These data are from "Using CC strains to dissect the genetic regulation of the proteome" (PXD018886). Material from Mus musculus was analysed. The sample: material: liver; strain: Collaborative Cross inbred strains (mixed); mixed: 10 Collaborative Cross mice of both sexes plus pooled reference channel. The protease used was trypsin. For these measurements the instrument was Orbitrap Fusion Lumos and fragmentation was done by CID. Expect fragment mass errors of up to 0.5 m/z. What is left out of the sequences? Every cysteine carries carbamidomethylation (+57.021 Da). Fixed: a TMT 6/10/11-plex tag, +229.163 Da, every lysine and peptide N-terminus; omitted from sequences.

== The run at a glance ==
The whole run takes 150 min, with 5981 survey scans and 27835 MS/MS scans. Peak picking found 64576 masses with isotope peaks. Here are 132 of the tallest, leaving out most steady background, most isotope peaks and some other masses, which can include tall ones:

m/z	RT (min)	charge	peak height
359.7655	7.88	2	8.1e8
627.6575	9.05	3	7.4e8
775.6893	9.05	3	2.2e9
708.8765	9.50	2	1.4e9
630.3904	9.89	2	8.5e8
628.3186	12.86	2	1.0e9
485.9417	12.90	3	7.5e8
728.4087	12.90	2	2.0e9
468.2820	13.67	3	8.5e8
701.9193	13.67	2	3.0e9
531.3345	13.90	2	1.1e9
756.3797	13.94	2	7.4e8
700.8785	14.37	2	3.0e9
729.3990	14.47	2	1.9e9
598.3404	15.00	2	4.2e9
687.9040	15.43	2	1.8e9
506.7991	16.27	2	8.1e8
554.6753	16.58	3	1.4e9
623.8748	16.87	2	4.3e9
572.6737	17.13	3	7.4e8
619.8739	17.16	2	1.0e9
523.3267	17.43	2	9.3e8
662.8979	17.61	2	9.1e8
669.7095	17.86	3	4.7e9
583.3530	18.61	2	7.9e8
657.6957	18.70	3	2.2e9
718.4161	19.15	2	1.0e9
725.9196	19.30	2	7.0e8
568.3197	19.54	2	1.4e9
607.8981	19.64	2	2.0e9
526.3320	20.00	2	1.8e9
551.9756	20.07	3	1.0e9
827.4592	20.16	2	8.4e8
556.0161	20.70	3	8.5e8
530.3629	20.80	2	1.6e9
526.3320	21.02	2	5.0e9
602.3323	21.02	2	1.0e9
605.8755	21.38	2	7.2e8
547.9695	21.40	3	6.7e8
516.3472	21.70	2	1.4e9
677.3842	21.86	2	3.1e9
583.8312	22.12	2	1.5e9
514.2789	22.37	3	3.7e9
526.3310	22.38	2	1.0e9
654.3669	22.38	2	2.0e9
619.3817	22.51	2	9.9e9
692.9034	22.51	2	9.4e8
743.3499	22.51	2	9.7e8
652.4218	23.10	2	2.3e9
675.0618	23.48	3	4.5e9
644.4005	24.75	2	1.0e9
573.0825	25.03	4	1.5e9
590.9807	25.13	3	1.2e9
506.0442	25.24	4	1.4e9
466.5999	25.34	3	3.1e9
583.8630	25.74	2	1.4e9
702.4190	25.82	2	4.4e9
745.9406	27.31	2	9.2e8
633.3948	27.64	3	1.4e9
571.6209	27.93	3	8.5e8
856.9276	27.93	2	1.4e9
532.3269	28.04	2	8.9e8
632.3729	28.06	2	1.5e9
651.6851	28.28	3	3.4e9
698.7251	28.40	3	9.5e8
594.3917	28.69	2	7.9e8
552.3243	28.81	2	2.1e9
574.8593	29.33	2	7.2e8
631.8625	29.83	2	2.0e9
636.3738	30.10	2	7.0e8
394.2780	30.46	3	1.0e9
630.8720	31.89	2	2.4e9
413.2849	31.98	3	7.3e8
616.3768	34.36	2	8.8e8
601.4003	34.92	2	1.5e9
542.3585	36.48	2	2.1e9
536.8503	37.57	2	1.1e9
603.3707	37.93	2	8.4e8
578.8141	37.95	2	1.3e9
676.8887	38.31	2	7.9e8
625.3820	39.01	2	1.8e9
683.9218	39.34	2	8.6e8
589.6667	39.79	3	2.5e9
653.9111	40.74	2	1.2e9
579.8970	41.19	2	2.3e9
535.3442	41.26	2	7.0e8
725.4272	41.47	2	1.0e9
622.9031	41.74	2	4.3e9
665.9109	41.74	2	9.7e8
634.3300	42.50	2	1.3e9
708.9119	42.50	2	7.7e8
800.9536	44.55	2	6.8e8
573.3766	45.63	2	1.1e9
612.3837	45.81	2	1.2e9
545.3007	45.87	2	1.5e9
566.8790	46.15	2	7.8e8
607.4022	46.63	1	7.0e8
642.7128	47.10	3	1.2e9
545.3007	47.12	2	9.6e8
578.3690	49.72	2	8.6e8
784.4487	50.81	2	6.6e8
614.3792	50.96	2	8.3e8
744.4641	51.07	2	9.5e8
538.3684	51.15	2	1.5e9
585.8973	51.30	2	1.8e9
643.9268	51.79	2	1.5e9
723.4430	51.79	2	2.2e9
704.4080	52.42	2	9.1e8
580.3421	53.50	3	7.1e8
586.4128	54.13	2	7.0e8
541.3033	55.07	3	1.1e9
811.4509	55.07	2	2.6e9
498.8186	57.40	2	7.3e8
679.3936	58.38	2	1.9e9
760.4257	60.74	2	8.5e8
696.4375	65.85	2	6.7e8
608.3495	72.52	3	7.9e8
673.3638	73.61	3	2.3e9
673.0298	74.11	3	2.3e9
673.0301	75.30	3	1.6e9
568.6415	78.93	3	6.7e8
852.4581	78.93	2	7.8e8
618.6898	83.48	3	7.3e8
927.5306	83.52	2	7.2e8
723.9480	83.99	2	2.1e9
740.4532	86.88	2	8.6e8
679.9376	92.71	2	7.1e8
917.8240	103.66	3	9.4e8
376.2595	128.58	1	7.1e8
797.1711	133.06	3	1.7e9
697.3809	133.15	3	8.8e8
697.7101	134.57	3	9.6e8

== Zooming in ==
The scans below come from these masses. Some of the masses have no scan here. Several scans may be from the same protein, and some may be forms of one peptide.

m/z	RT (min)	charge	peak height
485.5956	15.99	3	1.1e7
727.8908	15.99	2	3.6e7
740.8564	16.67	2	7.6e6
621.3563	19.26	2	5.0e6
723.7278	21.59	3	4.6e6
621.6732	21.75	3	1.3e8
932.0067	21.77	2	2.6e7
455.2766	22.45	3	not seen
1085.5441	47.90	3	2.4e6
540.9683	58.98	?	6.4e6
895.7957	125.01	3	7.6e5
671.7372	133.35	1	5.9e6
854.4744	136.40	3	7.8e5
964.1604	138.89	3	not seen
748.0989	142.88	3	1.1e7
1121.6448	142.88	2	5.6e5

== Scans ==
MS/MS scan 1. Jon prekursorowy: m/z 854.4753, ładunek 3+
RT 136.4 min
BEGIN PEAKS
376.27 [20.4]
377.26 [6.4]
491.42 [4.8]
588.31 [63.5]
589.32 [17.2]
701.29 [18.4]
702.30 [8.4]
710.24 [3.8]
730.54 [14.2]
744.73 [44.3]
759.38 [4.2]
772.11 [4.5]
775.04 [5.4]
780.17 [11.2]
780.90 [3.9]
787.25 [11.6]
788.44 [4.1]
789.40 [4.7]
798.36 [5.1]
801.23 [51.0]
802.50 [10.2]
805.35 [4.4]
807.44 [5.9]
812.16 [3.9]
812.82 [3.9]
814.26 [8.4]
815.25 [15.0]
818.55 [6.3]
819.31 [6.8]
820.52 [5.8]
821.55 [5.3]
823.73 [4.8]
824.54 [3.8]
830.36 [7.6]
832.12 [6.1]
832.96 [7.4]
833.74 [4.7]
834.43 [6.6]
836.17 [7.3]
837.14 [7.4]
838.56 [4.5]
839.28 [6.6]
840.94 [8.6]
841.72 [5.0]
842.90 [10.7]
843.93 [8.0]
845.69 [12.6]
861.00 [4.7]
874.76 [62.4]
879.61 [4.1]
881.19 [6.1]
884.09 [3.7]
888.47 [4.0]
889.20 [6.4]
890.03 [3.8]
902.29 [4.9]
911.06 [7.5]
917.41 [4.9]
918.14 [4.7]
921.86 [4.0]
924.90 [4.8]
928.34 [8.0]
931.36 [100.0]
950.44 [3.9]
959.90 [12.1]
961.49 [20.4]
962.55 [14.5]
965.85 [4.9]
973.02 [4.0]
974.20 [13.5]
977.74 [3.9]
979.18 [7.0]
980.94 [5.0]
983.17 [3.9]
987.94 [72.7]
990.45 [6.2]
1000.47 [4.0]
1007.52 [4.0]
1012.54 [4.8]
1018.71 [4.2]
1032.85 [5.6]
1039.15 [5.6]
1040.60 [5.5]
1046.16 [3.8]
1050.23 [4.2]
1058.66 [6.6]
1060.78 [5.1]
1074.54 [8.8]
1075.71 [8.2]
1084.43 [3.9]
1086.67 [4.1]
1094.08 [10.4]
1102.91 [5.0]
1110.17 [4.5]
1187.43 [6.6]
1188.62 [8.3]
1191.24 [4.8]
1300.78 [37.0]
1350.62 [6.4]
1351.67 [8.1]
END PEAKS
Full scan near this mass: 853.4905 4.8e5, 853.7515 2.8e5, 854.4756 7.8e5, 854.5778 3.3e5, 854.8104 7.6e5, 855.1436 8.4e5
Marked peaks: 376.27 y1 +K | 588.31 y3 +PD | 701.29 y4 +I | 814.26 y5 +L | 961.49 y6 +F | 959.90 y14^2+ | 1110.17 y17^2+ +AMV | 888.47 b6 | 1187.43 b9 +AVE | 1350.62 b10 +Y | 744.73 b11^2+ +H | 801.23 b12^2+ +L | 874.76 b13^2+ +F | 931.36 b14^2+ +L | 987.94 b15^2+ +I | 1074.54 y7 or y16^2+ | 377.26 y1 iso1 | 589.32 y3 iso1 | 702.30 y4 iso1 | 962.55 y6 iso1
Proposed peptide: LAMVEDAVEYHLFLIPDK (confidence 99%)
From: Protein ecdysoneless homolog (Ecd, Q9CS74)

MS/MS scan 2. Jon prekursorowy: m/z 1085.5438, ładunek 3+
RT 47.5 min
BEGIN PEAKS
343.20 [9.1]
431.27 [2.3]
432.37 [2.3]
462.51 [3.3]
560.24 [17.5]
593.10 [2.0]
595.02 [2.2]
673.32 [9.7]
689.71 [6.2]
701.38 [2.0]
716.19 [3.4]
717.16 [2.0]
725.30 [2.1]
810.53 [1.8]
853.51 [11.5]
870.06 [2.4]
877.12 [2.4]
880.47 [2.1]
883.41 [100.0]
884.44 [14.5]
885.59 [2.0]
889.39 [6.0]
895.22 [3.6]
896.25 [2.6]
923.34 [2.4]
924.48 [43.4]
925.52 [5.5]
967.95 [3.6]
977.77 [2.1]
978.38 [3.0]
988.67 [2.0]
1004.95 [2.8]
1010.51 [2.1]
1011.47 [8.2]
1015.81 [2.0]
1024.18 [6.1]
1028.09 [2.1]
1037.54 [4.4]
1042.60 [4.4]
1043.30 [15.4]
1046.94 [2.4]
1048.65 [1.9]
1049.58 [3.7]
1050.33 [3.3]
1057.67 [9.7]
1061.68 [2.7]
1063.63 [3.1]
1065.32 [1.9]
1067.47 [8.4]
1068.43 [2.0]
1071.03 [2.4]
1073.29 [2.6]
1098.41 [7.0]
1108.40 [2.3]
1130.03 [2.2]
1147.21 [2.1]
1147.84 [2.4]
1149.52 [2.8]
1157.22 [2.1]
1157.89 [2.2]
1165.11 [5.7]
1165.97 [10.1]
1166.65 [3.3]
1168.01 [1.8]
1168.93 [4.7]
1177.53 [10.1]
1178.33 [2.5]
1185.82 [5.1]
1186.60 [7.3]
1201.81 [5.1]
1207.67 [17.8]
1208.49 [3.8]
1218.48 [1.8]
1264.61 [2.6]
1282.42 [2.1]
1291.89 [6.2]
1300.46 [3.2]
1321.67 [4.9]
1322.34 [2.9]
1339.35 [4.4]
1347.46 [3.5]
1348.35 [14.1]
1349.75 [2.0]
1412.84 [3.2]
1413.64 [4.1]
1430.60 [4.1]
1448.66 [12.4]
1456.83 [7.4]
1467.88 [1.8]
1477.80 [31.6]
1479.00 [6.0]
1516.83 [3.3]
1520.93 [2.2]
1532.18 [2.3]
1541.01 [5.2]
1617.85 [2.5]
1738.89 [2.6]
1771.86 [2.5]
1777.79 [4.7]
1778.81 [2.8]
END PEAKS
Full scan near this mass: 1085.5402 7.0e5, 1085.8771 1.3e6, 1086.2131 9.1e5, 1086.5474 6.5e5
Marked peaks: 431.27 y3 +QQR | 560.24 y4 +E | 673.32 y5 +L | 883.41 y7 +PL | 1011.47 y8 +Q | 1516.83 y13 | 1617.85 y14 +T | 1777.79 y15 +C | 889.39 y15^2+ | 1165.97 y21^2+ | 1456.83 y27^2+ | 343.20 b1 +L | 725.30 b5 | 853.51 b6 +Q | 924.48 b7 +A | 1207.67 b10 +PSV | 1321.67 b11 +N | 1477.80 b13 +GV | 1738.89 b15 +CT | 870.06 b15^2+ | 1186.60 b21^2+ | 1348.35 b24^2+ +PLL | 1448.66 y27-17^2+ | 1177.53 b21-18^2+ | 884.44 y7 iso1 | 925.52 b7 iso1 | 1208.49 b10 iso1 | 1778.81 y15 iso1
Proposed peptide: LPPSTQAPSVNGVCTDTDSSQPLLEQQR (confidence 99%)
From: Spectrin beta chain (Sptbn2, Q68FG2)

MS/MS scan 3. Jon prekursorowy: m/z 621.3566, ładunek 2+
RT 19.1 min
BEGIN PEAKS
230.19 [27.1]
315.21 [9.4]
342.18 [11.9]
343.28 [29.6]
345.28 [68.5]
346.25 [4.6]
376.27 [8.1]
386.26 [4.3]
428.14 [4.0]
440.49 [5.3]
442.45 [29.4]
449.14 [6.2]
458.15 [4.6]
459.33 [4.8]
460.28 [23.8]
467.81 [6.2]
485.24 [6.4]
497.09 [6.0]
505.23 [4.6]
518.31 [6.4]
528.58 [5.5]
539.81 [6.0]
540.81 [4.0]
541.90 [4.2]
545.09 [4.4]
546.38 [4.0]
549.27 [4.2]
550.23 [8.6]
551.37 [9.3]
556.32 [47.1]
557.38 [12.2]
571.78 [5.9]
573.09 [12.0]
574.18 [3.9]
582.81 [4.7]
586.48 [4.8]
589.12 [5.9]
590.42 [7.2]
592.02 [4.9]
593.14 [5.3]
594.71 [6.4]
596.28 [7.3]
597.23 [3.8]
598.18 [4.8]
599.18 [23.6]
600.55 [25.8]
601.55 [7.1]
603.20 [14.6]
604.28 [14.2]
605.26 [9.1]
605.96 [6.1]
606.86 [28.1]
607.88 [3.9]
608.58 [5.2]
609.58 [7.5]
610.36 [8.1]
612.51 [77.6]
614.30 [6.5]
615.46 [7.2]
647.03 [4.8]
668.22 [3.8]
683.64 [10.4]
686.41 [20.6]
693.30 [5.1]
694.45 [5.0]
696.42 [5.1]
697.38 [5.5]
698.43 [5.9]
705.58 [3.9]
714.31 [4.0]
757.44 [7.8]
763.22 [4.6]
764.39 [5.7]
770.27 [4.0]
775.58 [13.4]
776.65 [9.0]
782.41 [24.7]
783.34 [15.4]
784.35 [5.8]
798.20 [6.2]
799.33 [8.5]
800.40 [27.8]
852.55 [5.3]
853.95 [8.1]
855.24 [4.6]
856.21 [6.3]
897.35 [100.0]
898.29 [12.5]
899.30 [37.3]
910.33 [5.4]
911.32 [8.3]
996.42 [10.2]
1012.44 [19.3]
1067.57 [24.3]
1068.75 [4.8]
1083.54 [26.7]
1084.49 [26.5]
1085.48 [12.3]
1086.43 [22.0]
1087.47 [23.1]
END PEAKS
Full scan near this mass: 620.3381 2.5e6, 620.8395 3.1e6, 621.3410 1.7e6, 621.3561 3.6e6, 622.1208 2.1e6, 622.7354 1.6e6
Marked peaks: 345.28 y3 +VAR | 460.28 y4 +D | 686.41 y6 +PE | 800.40 y7 +N | 899.30 y8 +V | 343.28 b1 +L | 442.45 b2 +V | 556.32 b3 +N | 897.35 b6 +PED | 996.42 b7 +V | 1067.57 b8 +A | 764.39 b5-18 | 315.21 a1 | 782.41 b5 or y7-18 | 612.51 precursor-18^2+ | 557.38 b3 iso1 | 898.29 b6 iso1 | 1068.75 b8 iso1
Proposed peptide: LVNPEDVAR (confidence 99%)
From: Heat shock 70 kDa protein 14 (Hspa14, Q99M31)

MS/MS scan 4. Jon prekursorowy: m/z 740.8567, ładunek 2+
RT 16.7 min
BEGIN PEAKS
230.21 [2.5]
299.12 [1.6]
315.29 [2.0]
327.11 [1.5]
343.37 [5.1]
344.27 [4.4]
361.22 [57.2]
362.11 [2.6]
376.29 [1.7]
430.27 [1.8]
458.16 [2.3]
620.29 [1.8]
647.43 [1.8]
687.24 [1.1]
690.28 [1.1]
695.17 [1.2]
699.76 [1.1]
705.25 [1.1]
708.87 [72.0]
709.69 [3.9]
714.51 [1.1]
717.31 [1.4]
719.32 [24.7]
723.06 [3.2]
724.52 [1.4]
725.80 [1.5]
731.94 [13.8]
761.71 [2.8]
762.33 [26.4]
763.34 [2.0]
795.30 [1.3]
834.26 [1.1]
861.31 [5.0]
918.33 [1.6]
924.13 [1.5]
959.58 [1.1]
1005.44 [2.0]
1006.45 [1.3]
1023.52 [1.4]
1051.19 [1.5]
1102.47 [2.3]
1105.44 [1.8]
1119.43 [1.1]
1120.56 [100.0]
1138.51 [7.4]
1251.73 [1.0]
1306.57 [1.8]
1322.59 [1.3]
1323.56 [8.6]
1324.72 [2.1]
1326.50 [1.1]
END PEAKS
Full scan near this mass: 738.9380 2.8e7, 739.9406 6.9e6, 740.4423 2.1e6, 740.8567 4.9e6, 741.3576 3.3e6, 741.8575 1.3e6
Marked peaks: 361.22 y2 +WR | 719.32 y6 | 1138.51 y10 | 343.37 b1 +L | 762.33 b5 | 861.31 b6 +V | 1005.44 b8 +GS | 1120.56 b9 +D | 1306.57 b10 +W | 458.16 y3-18 | 1102.47 b9-18 | 315.29 a1 | 731.94 precursor-18^2+ | 362.11 y2 iso1 | 763.34 b5 iso1 | 1006.45 b8 iso1
Proposed peptide: LSGCDVGSDWR (confidence 99%)
From: H-2 class I histocompatibility antigen, D-K alpha chain (H2-D1, P14426)

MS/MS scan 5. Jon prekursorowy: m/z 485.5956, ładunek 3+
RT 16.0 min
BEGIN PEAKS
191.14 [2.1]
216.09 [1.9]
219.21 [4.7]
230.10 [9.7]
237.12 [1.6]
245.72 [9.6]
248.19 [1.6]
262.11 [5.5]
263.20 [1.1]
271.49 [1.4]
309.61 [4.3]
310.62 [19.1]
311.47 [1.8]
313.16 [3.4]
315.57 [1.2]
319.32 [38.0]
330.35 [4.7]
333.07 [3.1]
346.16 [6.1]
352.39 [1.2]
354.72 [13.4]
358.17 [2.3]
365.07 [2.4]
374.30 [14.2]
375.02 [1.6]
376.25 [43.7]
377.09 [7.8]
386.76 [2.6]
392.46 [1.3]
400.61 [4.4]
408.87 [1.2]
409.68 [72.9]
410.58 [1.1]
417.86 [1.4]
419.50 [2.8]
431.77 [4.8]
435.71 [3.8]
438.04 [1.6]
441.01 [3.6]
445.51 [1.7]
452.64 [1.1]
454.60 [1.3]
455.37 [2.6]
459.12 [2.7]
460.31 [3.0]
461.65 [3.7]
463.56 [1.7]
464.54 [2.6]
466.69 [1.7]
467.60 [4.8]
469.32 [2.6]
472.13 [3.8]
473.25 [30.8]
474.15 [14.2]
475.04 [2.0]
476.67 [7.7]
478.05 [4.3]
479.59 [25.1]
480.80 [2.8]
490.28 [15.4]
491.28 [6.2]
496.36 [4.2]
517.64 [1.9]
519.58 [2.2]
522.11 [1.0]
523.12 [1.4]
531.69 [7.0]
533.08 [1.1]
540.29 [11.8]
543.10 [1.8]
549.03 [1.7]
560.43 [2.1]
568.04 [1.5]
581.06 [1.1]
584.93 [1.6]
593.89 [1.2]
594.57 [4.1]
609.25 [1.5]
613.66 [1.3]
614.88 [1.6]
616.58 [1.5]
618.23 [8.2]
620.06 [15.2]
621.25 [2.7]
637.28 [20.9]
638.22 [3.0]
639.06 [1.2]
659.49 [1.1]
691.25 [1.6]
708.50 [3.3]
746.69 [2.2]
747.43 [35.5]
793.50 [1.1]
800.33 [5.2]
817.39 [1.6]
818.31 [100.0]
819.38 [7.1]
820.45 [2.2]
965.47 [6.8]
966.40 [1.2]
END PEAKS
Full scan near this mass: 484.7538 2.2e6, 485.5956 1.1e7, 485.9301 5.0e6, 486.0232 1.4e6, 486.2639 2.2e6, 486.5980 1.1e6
Marked peaks: 376.25 y1 +K | 490.28 y2 +N | 245.72 y2^2+ | 637.28 y3 +F | 319.32 y3^2+ | 708.50 y4 +A | 354.72 y4^2+ | 358.17 b1 +Q | 618.23 b3 +EM | 747.43 b4 +E | 374.30 b4^2+ | 818.31 b5 +A | 409.68 b5^2+ | 965.47 b6 +F | 473.25 y2-17 | 469.32 b2-18 | 800.33 b5-18 | 540.29 b7^2+ or y7-18^2+ | 479.59 precursor-18^3+ | 377.09 y1 iso1 | 491.28 y2 iso1 | 638.22 y3 iso1 | 966.40 b6 iso1
Proposed peptide: QEMEAFNK (confidence 99%)
From: Spectrin beta chain (Sptbn2, Q68FG2)

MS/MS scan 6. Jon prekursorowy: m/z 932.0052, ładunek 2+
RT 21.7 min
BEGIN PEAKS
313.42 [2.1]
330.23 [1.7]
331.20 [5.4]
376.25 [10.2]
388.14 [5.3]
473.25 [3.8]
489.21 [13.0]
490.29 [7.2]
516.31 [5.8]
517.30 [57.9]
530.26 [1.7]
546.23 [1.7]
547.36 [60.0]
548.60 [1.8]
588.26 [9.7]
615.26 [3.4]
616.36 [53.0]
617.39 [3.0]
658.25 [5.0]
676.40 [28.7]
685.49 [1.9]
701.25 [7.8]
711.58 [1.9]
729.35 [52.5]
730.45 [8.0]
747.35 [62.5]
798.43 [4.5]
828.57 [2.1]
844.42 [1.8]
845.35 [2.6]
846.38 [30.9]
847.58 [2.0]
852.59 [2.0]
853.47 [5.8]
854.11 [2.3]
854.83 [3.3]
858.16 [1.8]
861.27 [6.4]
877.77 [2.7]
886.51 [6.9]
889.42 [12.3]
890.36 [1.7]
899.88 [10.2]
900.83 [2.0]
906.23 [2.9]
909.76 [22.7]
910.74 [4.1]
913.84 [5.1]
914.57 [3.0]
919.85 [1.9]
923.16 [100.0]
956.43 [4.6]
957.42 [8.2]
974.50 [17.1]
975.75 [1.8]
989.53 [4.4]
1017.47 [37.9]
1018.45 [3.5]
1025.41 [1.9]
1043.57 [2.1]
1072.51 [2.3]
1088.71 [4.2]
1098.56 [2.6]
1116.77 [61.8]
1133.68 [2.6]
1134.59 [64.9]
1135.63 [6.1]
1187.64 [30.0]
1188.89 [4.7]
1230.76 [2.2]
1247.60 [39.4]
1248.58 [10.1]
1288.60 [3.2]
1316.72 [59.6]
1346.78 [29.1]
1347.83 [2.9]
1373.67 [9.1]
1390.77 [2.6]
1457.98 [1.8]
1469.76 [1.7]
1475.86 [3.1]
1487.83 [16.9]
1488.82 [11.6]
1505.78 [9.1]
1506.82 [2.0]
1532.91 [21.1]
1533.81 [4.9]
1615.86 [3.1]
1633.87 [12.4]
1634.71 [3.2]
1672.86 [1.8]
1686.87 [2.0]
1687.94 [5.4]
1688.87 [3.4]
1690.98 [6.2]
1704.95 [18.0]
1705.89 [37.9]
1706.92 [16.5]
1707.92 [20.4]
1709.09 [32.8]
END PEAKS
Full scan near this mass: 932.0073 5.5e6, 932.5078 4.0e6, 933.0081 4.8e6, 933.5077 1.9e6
Marked peaks: 376.25 y1 +K | 547.36 y3 +GN | 676.40 y4 +E | 747.35 y5 +A | 846.38 y6 +V | 974.50 y7 +Q | 1134.59 y8 +C | 1247.60 y9 +I | 1346.78 y10 +V | 1475.86 y11 +E | 1532.91 y12 +G | 331.20 b1 +T | 388.14 b2 +G | 517.30 b3 +E | 616.36 b4 +V | 729.35 b5 +I | 889.42 b6 +C | 1017.47 b7 +Q | 1116.77 b8 +V | 1187.64 b9 +A | 1316.72 b10 +E | 1373.67 b11 +G | 1487.83 b12 +N | 473.25 y2-17 | 658.25 y4-18 | 828.57 y6-18 | 956.43 y7-18 | 957.42 y7-17 | 1230.76 y9-17 | 1098.56 b8-18 | 1469.76 b12-18 | 489.21 a3 | 588.26 a4 | 989.53 a7 | 1288.60 a10 | 923.16 precursor-18^2+ | 617.39 b4 iso1 | 847.58 y6 iso1 | 890.36 b6 iso1 | 1018.45 b7 iso1 | 1135.63 y8 iso1 | 1248.58 y9 iso1 | 1347.83 y10 iso1 | 1488.82 b12 iso1 | 1533.81 y12 iso1
Proposed peptide: TGEVICQVAEGNK (confidence 99%)
From: Aldehyde dehydrogenase, mitochondrial (Aldh2, P47738)

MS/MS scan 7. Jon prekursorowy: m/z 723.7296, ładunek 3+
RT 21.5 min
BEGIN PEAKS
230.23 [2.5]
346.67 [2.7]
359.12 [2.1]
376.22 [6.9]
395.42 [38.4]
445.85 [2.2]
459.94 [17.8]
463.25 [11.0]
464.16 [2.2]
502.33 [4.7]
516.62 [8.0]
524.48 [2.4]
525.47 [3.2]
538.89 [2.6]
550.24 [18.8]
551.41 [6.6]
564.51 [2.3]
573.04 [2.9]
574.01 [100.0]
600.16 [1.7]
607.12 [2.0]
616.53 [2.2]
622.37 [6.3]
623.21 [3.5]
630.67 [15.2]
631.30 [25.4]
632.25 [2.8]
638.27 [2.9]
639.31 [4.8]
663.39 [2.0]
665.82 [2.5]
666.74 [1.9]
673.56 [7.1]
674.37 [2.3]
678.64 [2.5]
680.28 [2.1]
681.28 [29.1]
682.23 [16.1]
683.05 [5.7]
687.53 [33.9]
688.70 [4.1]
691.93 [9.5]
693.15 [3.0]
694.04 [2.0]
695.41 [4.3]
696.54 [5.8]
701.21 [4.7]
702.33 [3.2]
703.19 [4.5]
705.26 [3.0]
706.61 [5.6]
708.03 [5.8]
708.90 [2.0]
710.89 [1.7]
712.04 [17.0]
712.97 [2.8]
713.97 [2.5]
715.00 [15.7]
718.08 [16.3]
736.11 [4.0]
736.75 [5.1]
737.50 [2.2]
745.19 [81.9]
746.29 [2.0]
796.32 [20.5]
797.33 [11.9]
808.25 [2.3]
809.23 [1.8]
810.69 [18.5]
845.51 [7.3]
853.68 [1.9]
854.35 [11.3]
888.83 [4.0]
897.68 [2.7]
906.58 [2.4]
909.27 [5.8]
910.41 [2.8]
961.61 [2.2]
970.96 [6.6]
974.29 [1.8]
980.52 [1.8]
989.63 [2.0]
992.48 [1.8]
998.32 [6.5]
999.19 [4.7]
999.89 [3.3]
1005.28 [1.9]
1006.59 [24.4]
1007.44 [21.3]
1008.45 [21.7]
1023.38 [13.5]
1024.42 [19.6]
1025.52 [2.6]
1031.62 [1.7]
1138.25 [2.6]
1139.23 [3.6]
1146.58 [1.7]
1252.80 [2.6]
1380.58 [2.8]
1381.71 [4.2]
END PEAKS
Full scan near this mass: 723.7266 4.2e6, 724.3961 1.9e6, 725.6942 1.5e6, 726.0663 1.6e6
Marked peaks: 376.22 y1 +K | 463.25 y2 +S | 550.24 y3 +S | 681.28 y4 +M | 796.32 y5 +D | 1023.38 y7 +NL | 1380.58 y10 +EID | 395.42 b3^2+ +SKD | 459.94 b4^2+ +E | 1146.58 b6 +ID | 574.01 b6^2+ | 631.30 b7^2+ +N | 687.53 b8^2+ +L | 745.19 b9^2+ +D | 810.69 b10^2+ +M | 854.35 b11^2+ +S | 359.12 y1-17 | 663.39 y4-18 | 464.16 y2 iso1 | 551.41 y3 iso1 | 682.23 y4 iso1 | 797.33 y5 iso1
Proposed peptide: SKDEIDNLDMSSK (confidence 99%)
From: ATP-dependent translocase ABCB1 (Abcb1a, P21447)

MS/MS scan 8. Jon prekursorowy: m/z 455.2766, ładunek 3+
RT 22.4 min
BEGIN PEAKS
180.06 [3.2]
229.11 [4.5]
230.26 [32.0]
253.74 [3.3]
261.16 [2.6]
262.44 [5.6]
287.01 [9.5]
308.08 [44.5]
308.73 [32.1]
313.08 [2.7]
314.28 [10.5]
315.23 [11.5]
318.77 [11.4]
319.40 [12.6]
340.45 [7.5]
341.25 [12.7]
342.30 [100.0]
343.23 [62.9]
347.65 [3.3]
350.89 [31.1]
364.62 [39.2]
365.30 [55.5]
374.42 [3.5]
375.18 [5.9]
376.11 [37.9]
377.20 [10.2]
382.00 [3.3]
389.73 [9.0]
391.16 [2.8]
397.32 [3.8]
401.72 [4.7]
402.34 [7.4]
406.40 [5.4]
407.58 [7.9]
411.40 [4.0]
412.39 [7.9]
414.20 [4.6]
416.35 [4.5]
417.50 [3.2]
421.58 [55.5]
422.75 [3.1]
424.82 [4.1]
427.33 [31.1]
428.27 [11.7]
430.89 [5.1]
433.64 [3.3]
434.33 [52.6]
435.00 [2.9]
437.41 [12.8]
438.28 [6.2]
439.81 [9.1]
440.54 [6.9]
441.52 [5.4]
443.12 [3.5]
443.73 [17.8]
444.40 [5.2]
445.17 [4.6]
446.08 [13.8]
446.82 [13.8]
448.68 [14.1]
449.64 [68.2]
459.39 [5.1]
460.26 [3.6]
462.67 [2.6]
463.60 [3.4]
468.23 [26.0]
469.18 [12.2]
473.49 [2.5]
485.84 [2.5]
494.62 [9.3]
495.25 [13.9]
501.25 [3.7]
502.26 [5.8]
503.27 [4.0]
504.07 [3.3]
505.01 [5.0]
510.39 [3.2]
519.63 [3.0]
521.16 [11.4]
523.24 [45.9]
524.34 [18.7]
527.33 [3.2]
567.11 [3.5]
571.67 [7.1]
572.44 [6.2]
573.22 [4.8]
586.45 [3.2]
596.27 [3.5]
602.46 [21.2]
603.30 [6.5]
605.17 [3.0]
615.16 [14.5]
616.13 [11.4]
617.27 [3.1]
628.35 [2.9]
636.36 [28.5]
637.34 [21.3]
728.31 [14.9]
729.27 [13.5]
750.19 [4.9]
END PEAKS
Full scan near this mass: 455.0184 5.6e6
Marked peaks: none made
Proposed peptide: no confident match

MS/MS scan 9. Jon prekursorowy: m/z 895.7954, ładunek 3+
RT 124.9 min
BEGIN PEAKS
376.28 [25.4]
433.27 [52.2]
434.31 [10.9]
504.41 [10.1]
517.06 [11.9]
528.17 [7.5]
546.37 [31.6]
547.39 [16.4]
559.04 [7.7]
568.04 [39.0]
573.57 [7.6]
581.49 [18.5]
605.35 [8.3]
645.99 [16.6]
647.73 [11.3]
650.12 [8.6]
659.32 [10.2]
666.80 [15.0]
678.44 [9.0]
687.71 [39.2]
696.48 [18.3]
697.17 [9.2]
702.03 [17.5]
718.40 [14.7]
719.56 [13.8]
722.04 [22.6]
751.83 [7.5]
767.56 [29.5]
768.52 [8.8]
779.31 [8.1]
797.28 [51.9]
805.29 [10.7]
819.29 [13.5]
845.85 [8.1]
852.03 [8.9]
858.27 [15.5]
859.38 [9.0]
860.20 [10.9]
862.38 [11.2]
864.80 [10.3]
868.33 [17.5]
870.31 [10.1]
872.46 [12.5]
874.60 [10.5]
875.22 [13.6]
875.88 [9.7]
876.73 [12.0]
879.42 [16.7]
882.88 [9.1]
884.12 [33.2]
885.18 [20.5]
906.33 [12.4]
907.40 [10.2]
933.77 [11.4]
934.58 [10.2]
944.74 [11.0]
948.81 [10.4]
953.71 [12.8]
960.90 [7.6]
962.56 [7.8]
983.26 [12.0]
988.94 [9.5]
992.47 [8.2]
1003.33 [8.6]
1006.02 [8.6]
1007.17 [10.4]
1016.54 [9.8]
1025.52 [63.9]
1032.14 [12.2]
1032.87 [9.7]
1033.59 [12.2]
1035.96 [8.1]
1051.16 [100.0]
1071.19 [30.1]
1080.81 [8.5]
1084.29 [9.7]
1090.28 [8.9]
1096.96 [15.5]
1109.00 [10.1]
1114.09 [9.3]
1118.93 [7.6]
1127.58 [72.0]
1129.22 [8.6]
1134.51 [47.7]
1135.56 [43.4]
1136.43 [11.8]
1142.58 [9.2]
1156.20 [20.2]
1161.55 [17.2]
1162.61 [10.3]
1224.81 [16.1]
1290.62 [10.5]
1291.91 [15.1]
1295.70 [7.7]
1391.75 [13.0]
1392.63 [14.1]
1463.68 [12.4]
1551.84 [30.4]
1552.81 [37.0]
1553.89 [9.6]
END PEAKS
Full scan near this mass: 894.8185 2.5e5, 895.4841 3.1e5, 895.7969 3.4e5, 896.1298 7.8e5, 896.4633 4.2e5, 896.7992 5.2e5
Marked peaks: 376.28 y1 +K | 433.27 y2 +G | 546.37 y3 +L | 659.32 y4 +I | 1134.51 y8 | 568.04 y8^2+ | 647.73 y9^2+ +C | 884.12 y13^2+ | 605.35 b3 +EVF | 718.40 b4 +L | 1161.55 b8 | 1290.62 b9 +E | 645.99 b9^2+ | 1391.75 b10 +T | 696.48 b10^2+ | 1551.84 b11 +C | 434.31 y2 iso1 | 1162.61 b8 iso1 | 1392.63 b10 iso1
Proposed peptide: EVFLSNLEETCPMSCILGK (confidence 99%)
From: Protein polybromo-1 (Pbrm1, Q8BSQ9)

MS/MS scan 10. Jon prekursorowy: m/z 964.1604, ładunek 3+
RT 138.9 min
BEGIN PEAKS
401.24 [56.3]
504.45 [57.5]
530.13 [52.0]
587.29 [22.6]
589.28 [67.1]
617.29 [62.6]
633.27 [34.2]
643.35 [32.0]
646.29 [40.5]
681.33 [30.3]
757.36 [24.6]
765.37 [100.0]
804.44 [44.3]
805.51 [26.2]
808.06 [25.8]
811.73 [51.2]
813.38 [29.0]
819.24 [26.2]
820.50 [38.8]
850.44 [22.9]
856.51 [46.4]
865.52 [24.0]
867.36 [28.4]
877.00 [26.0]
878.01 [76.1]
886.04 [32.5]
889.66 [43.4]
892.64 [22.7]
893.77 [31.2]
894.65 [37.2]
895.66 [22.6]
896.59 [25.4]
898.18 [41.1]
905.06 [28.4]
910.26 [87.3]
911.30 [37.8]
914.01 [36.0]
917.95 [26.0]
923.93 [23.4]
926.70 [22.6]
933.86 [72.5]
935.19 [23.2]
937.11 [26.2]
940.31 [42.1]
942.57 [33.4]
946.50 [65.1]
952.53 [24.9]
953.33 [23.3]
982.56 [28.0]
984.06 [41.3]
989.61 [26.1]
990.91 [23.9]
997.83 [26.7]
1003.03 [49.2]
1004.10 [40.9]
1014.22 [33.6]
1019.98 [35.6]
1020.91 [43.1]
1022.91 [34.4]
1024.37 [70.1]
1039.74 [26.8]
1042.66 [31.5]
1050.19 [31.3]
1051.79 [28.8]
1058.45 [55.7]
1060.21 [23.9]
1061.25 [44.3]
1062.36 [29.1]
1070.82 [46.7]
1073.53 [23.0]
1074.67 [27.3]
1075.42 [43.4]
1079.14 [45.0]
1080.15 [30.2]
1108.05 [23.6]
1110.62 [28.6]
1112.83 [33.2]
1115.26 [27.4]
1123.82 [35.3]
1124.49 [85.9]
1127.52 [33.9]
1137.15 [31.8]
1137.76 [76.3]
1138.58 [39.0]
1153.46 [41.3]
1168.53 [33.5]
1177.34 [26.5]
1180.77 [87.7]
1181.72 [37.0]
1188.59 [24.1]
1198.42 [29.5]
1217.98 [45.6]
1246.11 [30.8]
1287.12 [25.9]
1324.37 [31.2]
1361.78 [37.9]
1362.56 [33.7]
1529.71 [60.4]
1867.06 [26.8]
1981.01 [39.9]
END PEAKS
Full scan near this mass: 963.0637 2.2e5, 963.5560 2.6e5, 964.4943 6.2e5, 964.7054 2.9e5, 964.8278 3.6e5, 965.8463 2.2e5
Marked peaks: 401.24 y3 +PER | 530.13 y4 +E | 643.35 y5 +L | 813.38 y7 +AV | 910.26 y8 +P | 1024.37 y9 +N | 1137.76 y10 +I | 804.44 b4 | 811.73 b11^2+ | 1867.06 b13 +MI | 933.86 b13^2+ | 1981.01 b14 +N | 990.91 b14^2+ | 1039.74 b15^2+ +P | 1075.42 b16^2+ +A | 1124.49 b17^2+ +V | 1246.11 b19^2+ +LE | 805.51 b4 iso1 | 911.30 y8 iso1 | 1138.58 y10 iso1
Proposed peptide: QLWFPSNYVEEMINPAVLEPER (confidence 90%)
From: 1-phosphatidylinositol 4,5-bisphosphate phosphodiesterase gamma-1 (Plcg1, Q62077)

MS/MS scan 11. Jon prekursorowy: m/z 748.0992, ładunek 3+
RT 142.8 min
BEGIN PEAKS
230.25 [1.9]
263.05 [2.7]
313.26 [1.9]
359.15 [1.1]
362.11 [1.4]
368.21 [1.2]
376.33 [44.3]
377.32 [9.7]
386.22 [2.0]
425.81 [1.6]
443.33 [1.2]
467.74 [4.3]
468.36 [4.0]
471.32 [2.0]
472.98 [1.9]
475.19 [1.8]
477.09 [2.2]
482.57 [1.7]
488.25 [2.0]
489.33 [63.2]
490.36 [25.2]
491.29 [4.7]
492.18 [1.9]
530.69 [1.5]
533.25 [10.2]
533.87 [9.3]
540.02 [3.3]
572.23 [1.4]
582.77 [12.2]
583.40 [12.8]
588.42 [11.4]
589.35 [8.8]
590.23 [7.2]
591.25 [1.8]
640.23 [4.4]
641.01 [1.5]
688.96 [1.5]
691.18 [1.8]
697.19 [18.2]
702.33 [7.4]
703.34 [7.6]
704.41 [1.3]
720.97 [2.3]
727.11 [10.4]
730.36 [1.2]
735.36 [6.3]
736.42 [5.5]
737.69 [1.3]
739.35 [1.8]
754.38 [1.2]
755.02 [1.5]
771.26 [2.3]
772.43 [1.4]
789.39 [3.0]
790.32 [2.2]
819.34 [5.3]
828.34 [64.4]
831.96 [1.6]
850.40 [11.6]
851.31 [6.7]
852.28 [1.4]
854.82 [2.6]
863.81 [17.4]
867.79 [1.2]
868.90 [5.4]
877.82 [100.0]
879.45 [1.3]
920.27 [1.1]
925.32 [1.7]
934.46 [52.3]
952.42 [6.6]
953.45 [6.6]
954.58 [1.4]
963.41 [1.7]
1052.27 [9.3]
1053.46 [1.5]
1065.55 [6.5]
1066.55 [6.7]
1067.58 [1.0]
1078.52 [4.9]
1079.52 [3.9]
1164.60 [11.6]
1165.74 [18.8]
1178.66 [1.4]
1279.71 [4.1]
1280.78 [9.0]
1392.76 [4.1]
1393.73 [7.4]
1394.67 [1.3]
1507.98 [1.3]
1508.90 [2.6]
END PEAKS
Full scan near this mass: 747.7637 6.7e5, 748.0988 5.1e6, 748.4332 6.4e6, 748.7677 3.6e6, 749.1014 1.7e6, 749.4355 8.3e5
Marked peaks: 376.33 y1 +K | 489.33 y2 +L | 588.42 y3 +V | 735.36 y4 +M(ox) | 850.40 y5 +D | 1078.52 y7 +DL | 540.02 y7^2+ | 727.11 y10^2+ +YLV | 702.33 b4 | 789.39 b5 +S | 952.42 b6 +Y | 1065.55 b7 +L | 533.25 b7^2+ | 1164.60 b8 +V | 582.77 b8^2+ | 1279.71 b9 +D | 1392.76 b10 +L | 697.19 b10^2+ | 828.34 b12^2+ +DM(ox) | 877.82 b13^2+ +V | 934.46 b14^2+ or b6-18 | 377.32 y1 iso1 | 851.31 y5 iso1 | 1079.52 y7 iso1
Proposed peptide: PYVISYLVDLDM(ox)VLK (confidence 99%)
From: Aldehyde dehydrogenase, mitochondrial (Aldh2, P47738)

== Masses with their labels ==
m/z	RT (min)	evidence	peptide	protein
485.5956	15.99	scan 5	QEMEAFNK	Sptbn2
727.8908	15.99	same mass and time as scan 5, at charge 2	QEMEAFNK	Sptbn2
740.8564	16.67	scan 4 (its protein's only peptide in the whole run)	LSGCDVGSDWR	H2-D1 (rests on one peptide)
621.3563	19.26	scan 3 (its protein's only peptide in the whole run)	LVNPEDVAR	Hspa14 (rests on one peptide)
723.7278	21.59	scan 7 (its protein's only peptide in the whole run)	SKDEIDNLDMSSK	Abcb1a (rests on one peptide)
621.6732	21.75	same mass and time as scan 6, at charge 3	TGEVICQVAEGNK	Aldh2
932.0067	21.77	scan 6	TGEVICQVAEGNK	Aldh2
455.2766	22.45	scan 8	unknown	-
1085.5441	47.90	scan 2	LPPSTQAPSVNGVCTDTDSSQPLLEQQR	Sptbn2
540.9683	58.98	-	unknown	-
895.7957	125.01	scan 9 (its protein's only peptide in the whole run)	EVFLSNLEETCPMSCILGK	Pbrm1 (rests on one peptide)
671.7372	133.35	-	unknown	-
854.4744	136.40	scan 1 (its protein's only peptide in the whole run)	LAMVEDAVEYHLFLIPDK	Ecd (rests on one peptide)
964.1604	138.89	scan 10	QLWFPSNYVEEMINPAVLEPER	Plcg1
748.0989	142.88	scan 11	PYVISYLVDLDM(ox)VLK	Aldh2
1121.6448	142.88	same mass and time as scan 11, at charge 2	PYVISYLVDLDM(ox)VLK	Aldh2

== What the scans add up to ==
- Scans 2 and 5: 2 peptides of Spectrin beta chain (Sptbn2, Q68FG2). These scans cover residues 2130-2157 and 2229-2236 of its 2388 residues.
- Scans 6 and 11: 2 peptides of Aldehyde dehydrogenase, mitochondrial (Aldh2, P47738). These scans cover residues 63-75 and 132-146 of its 519 residues.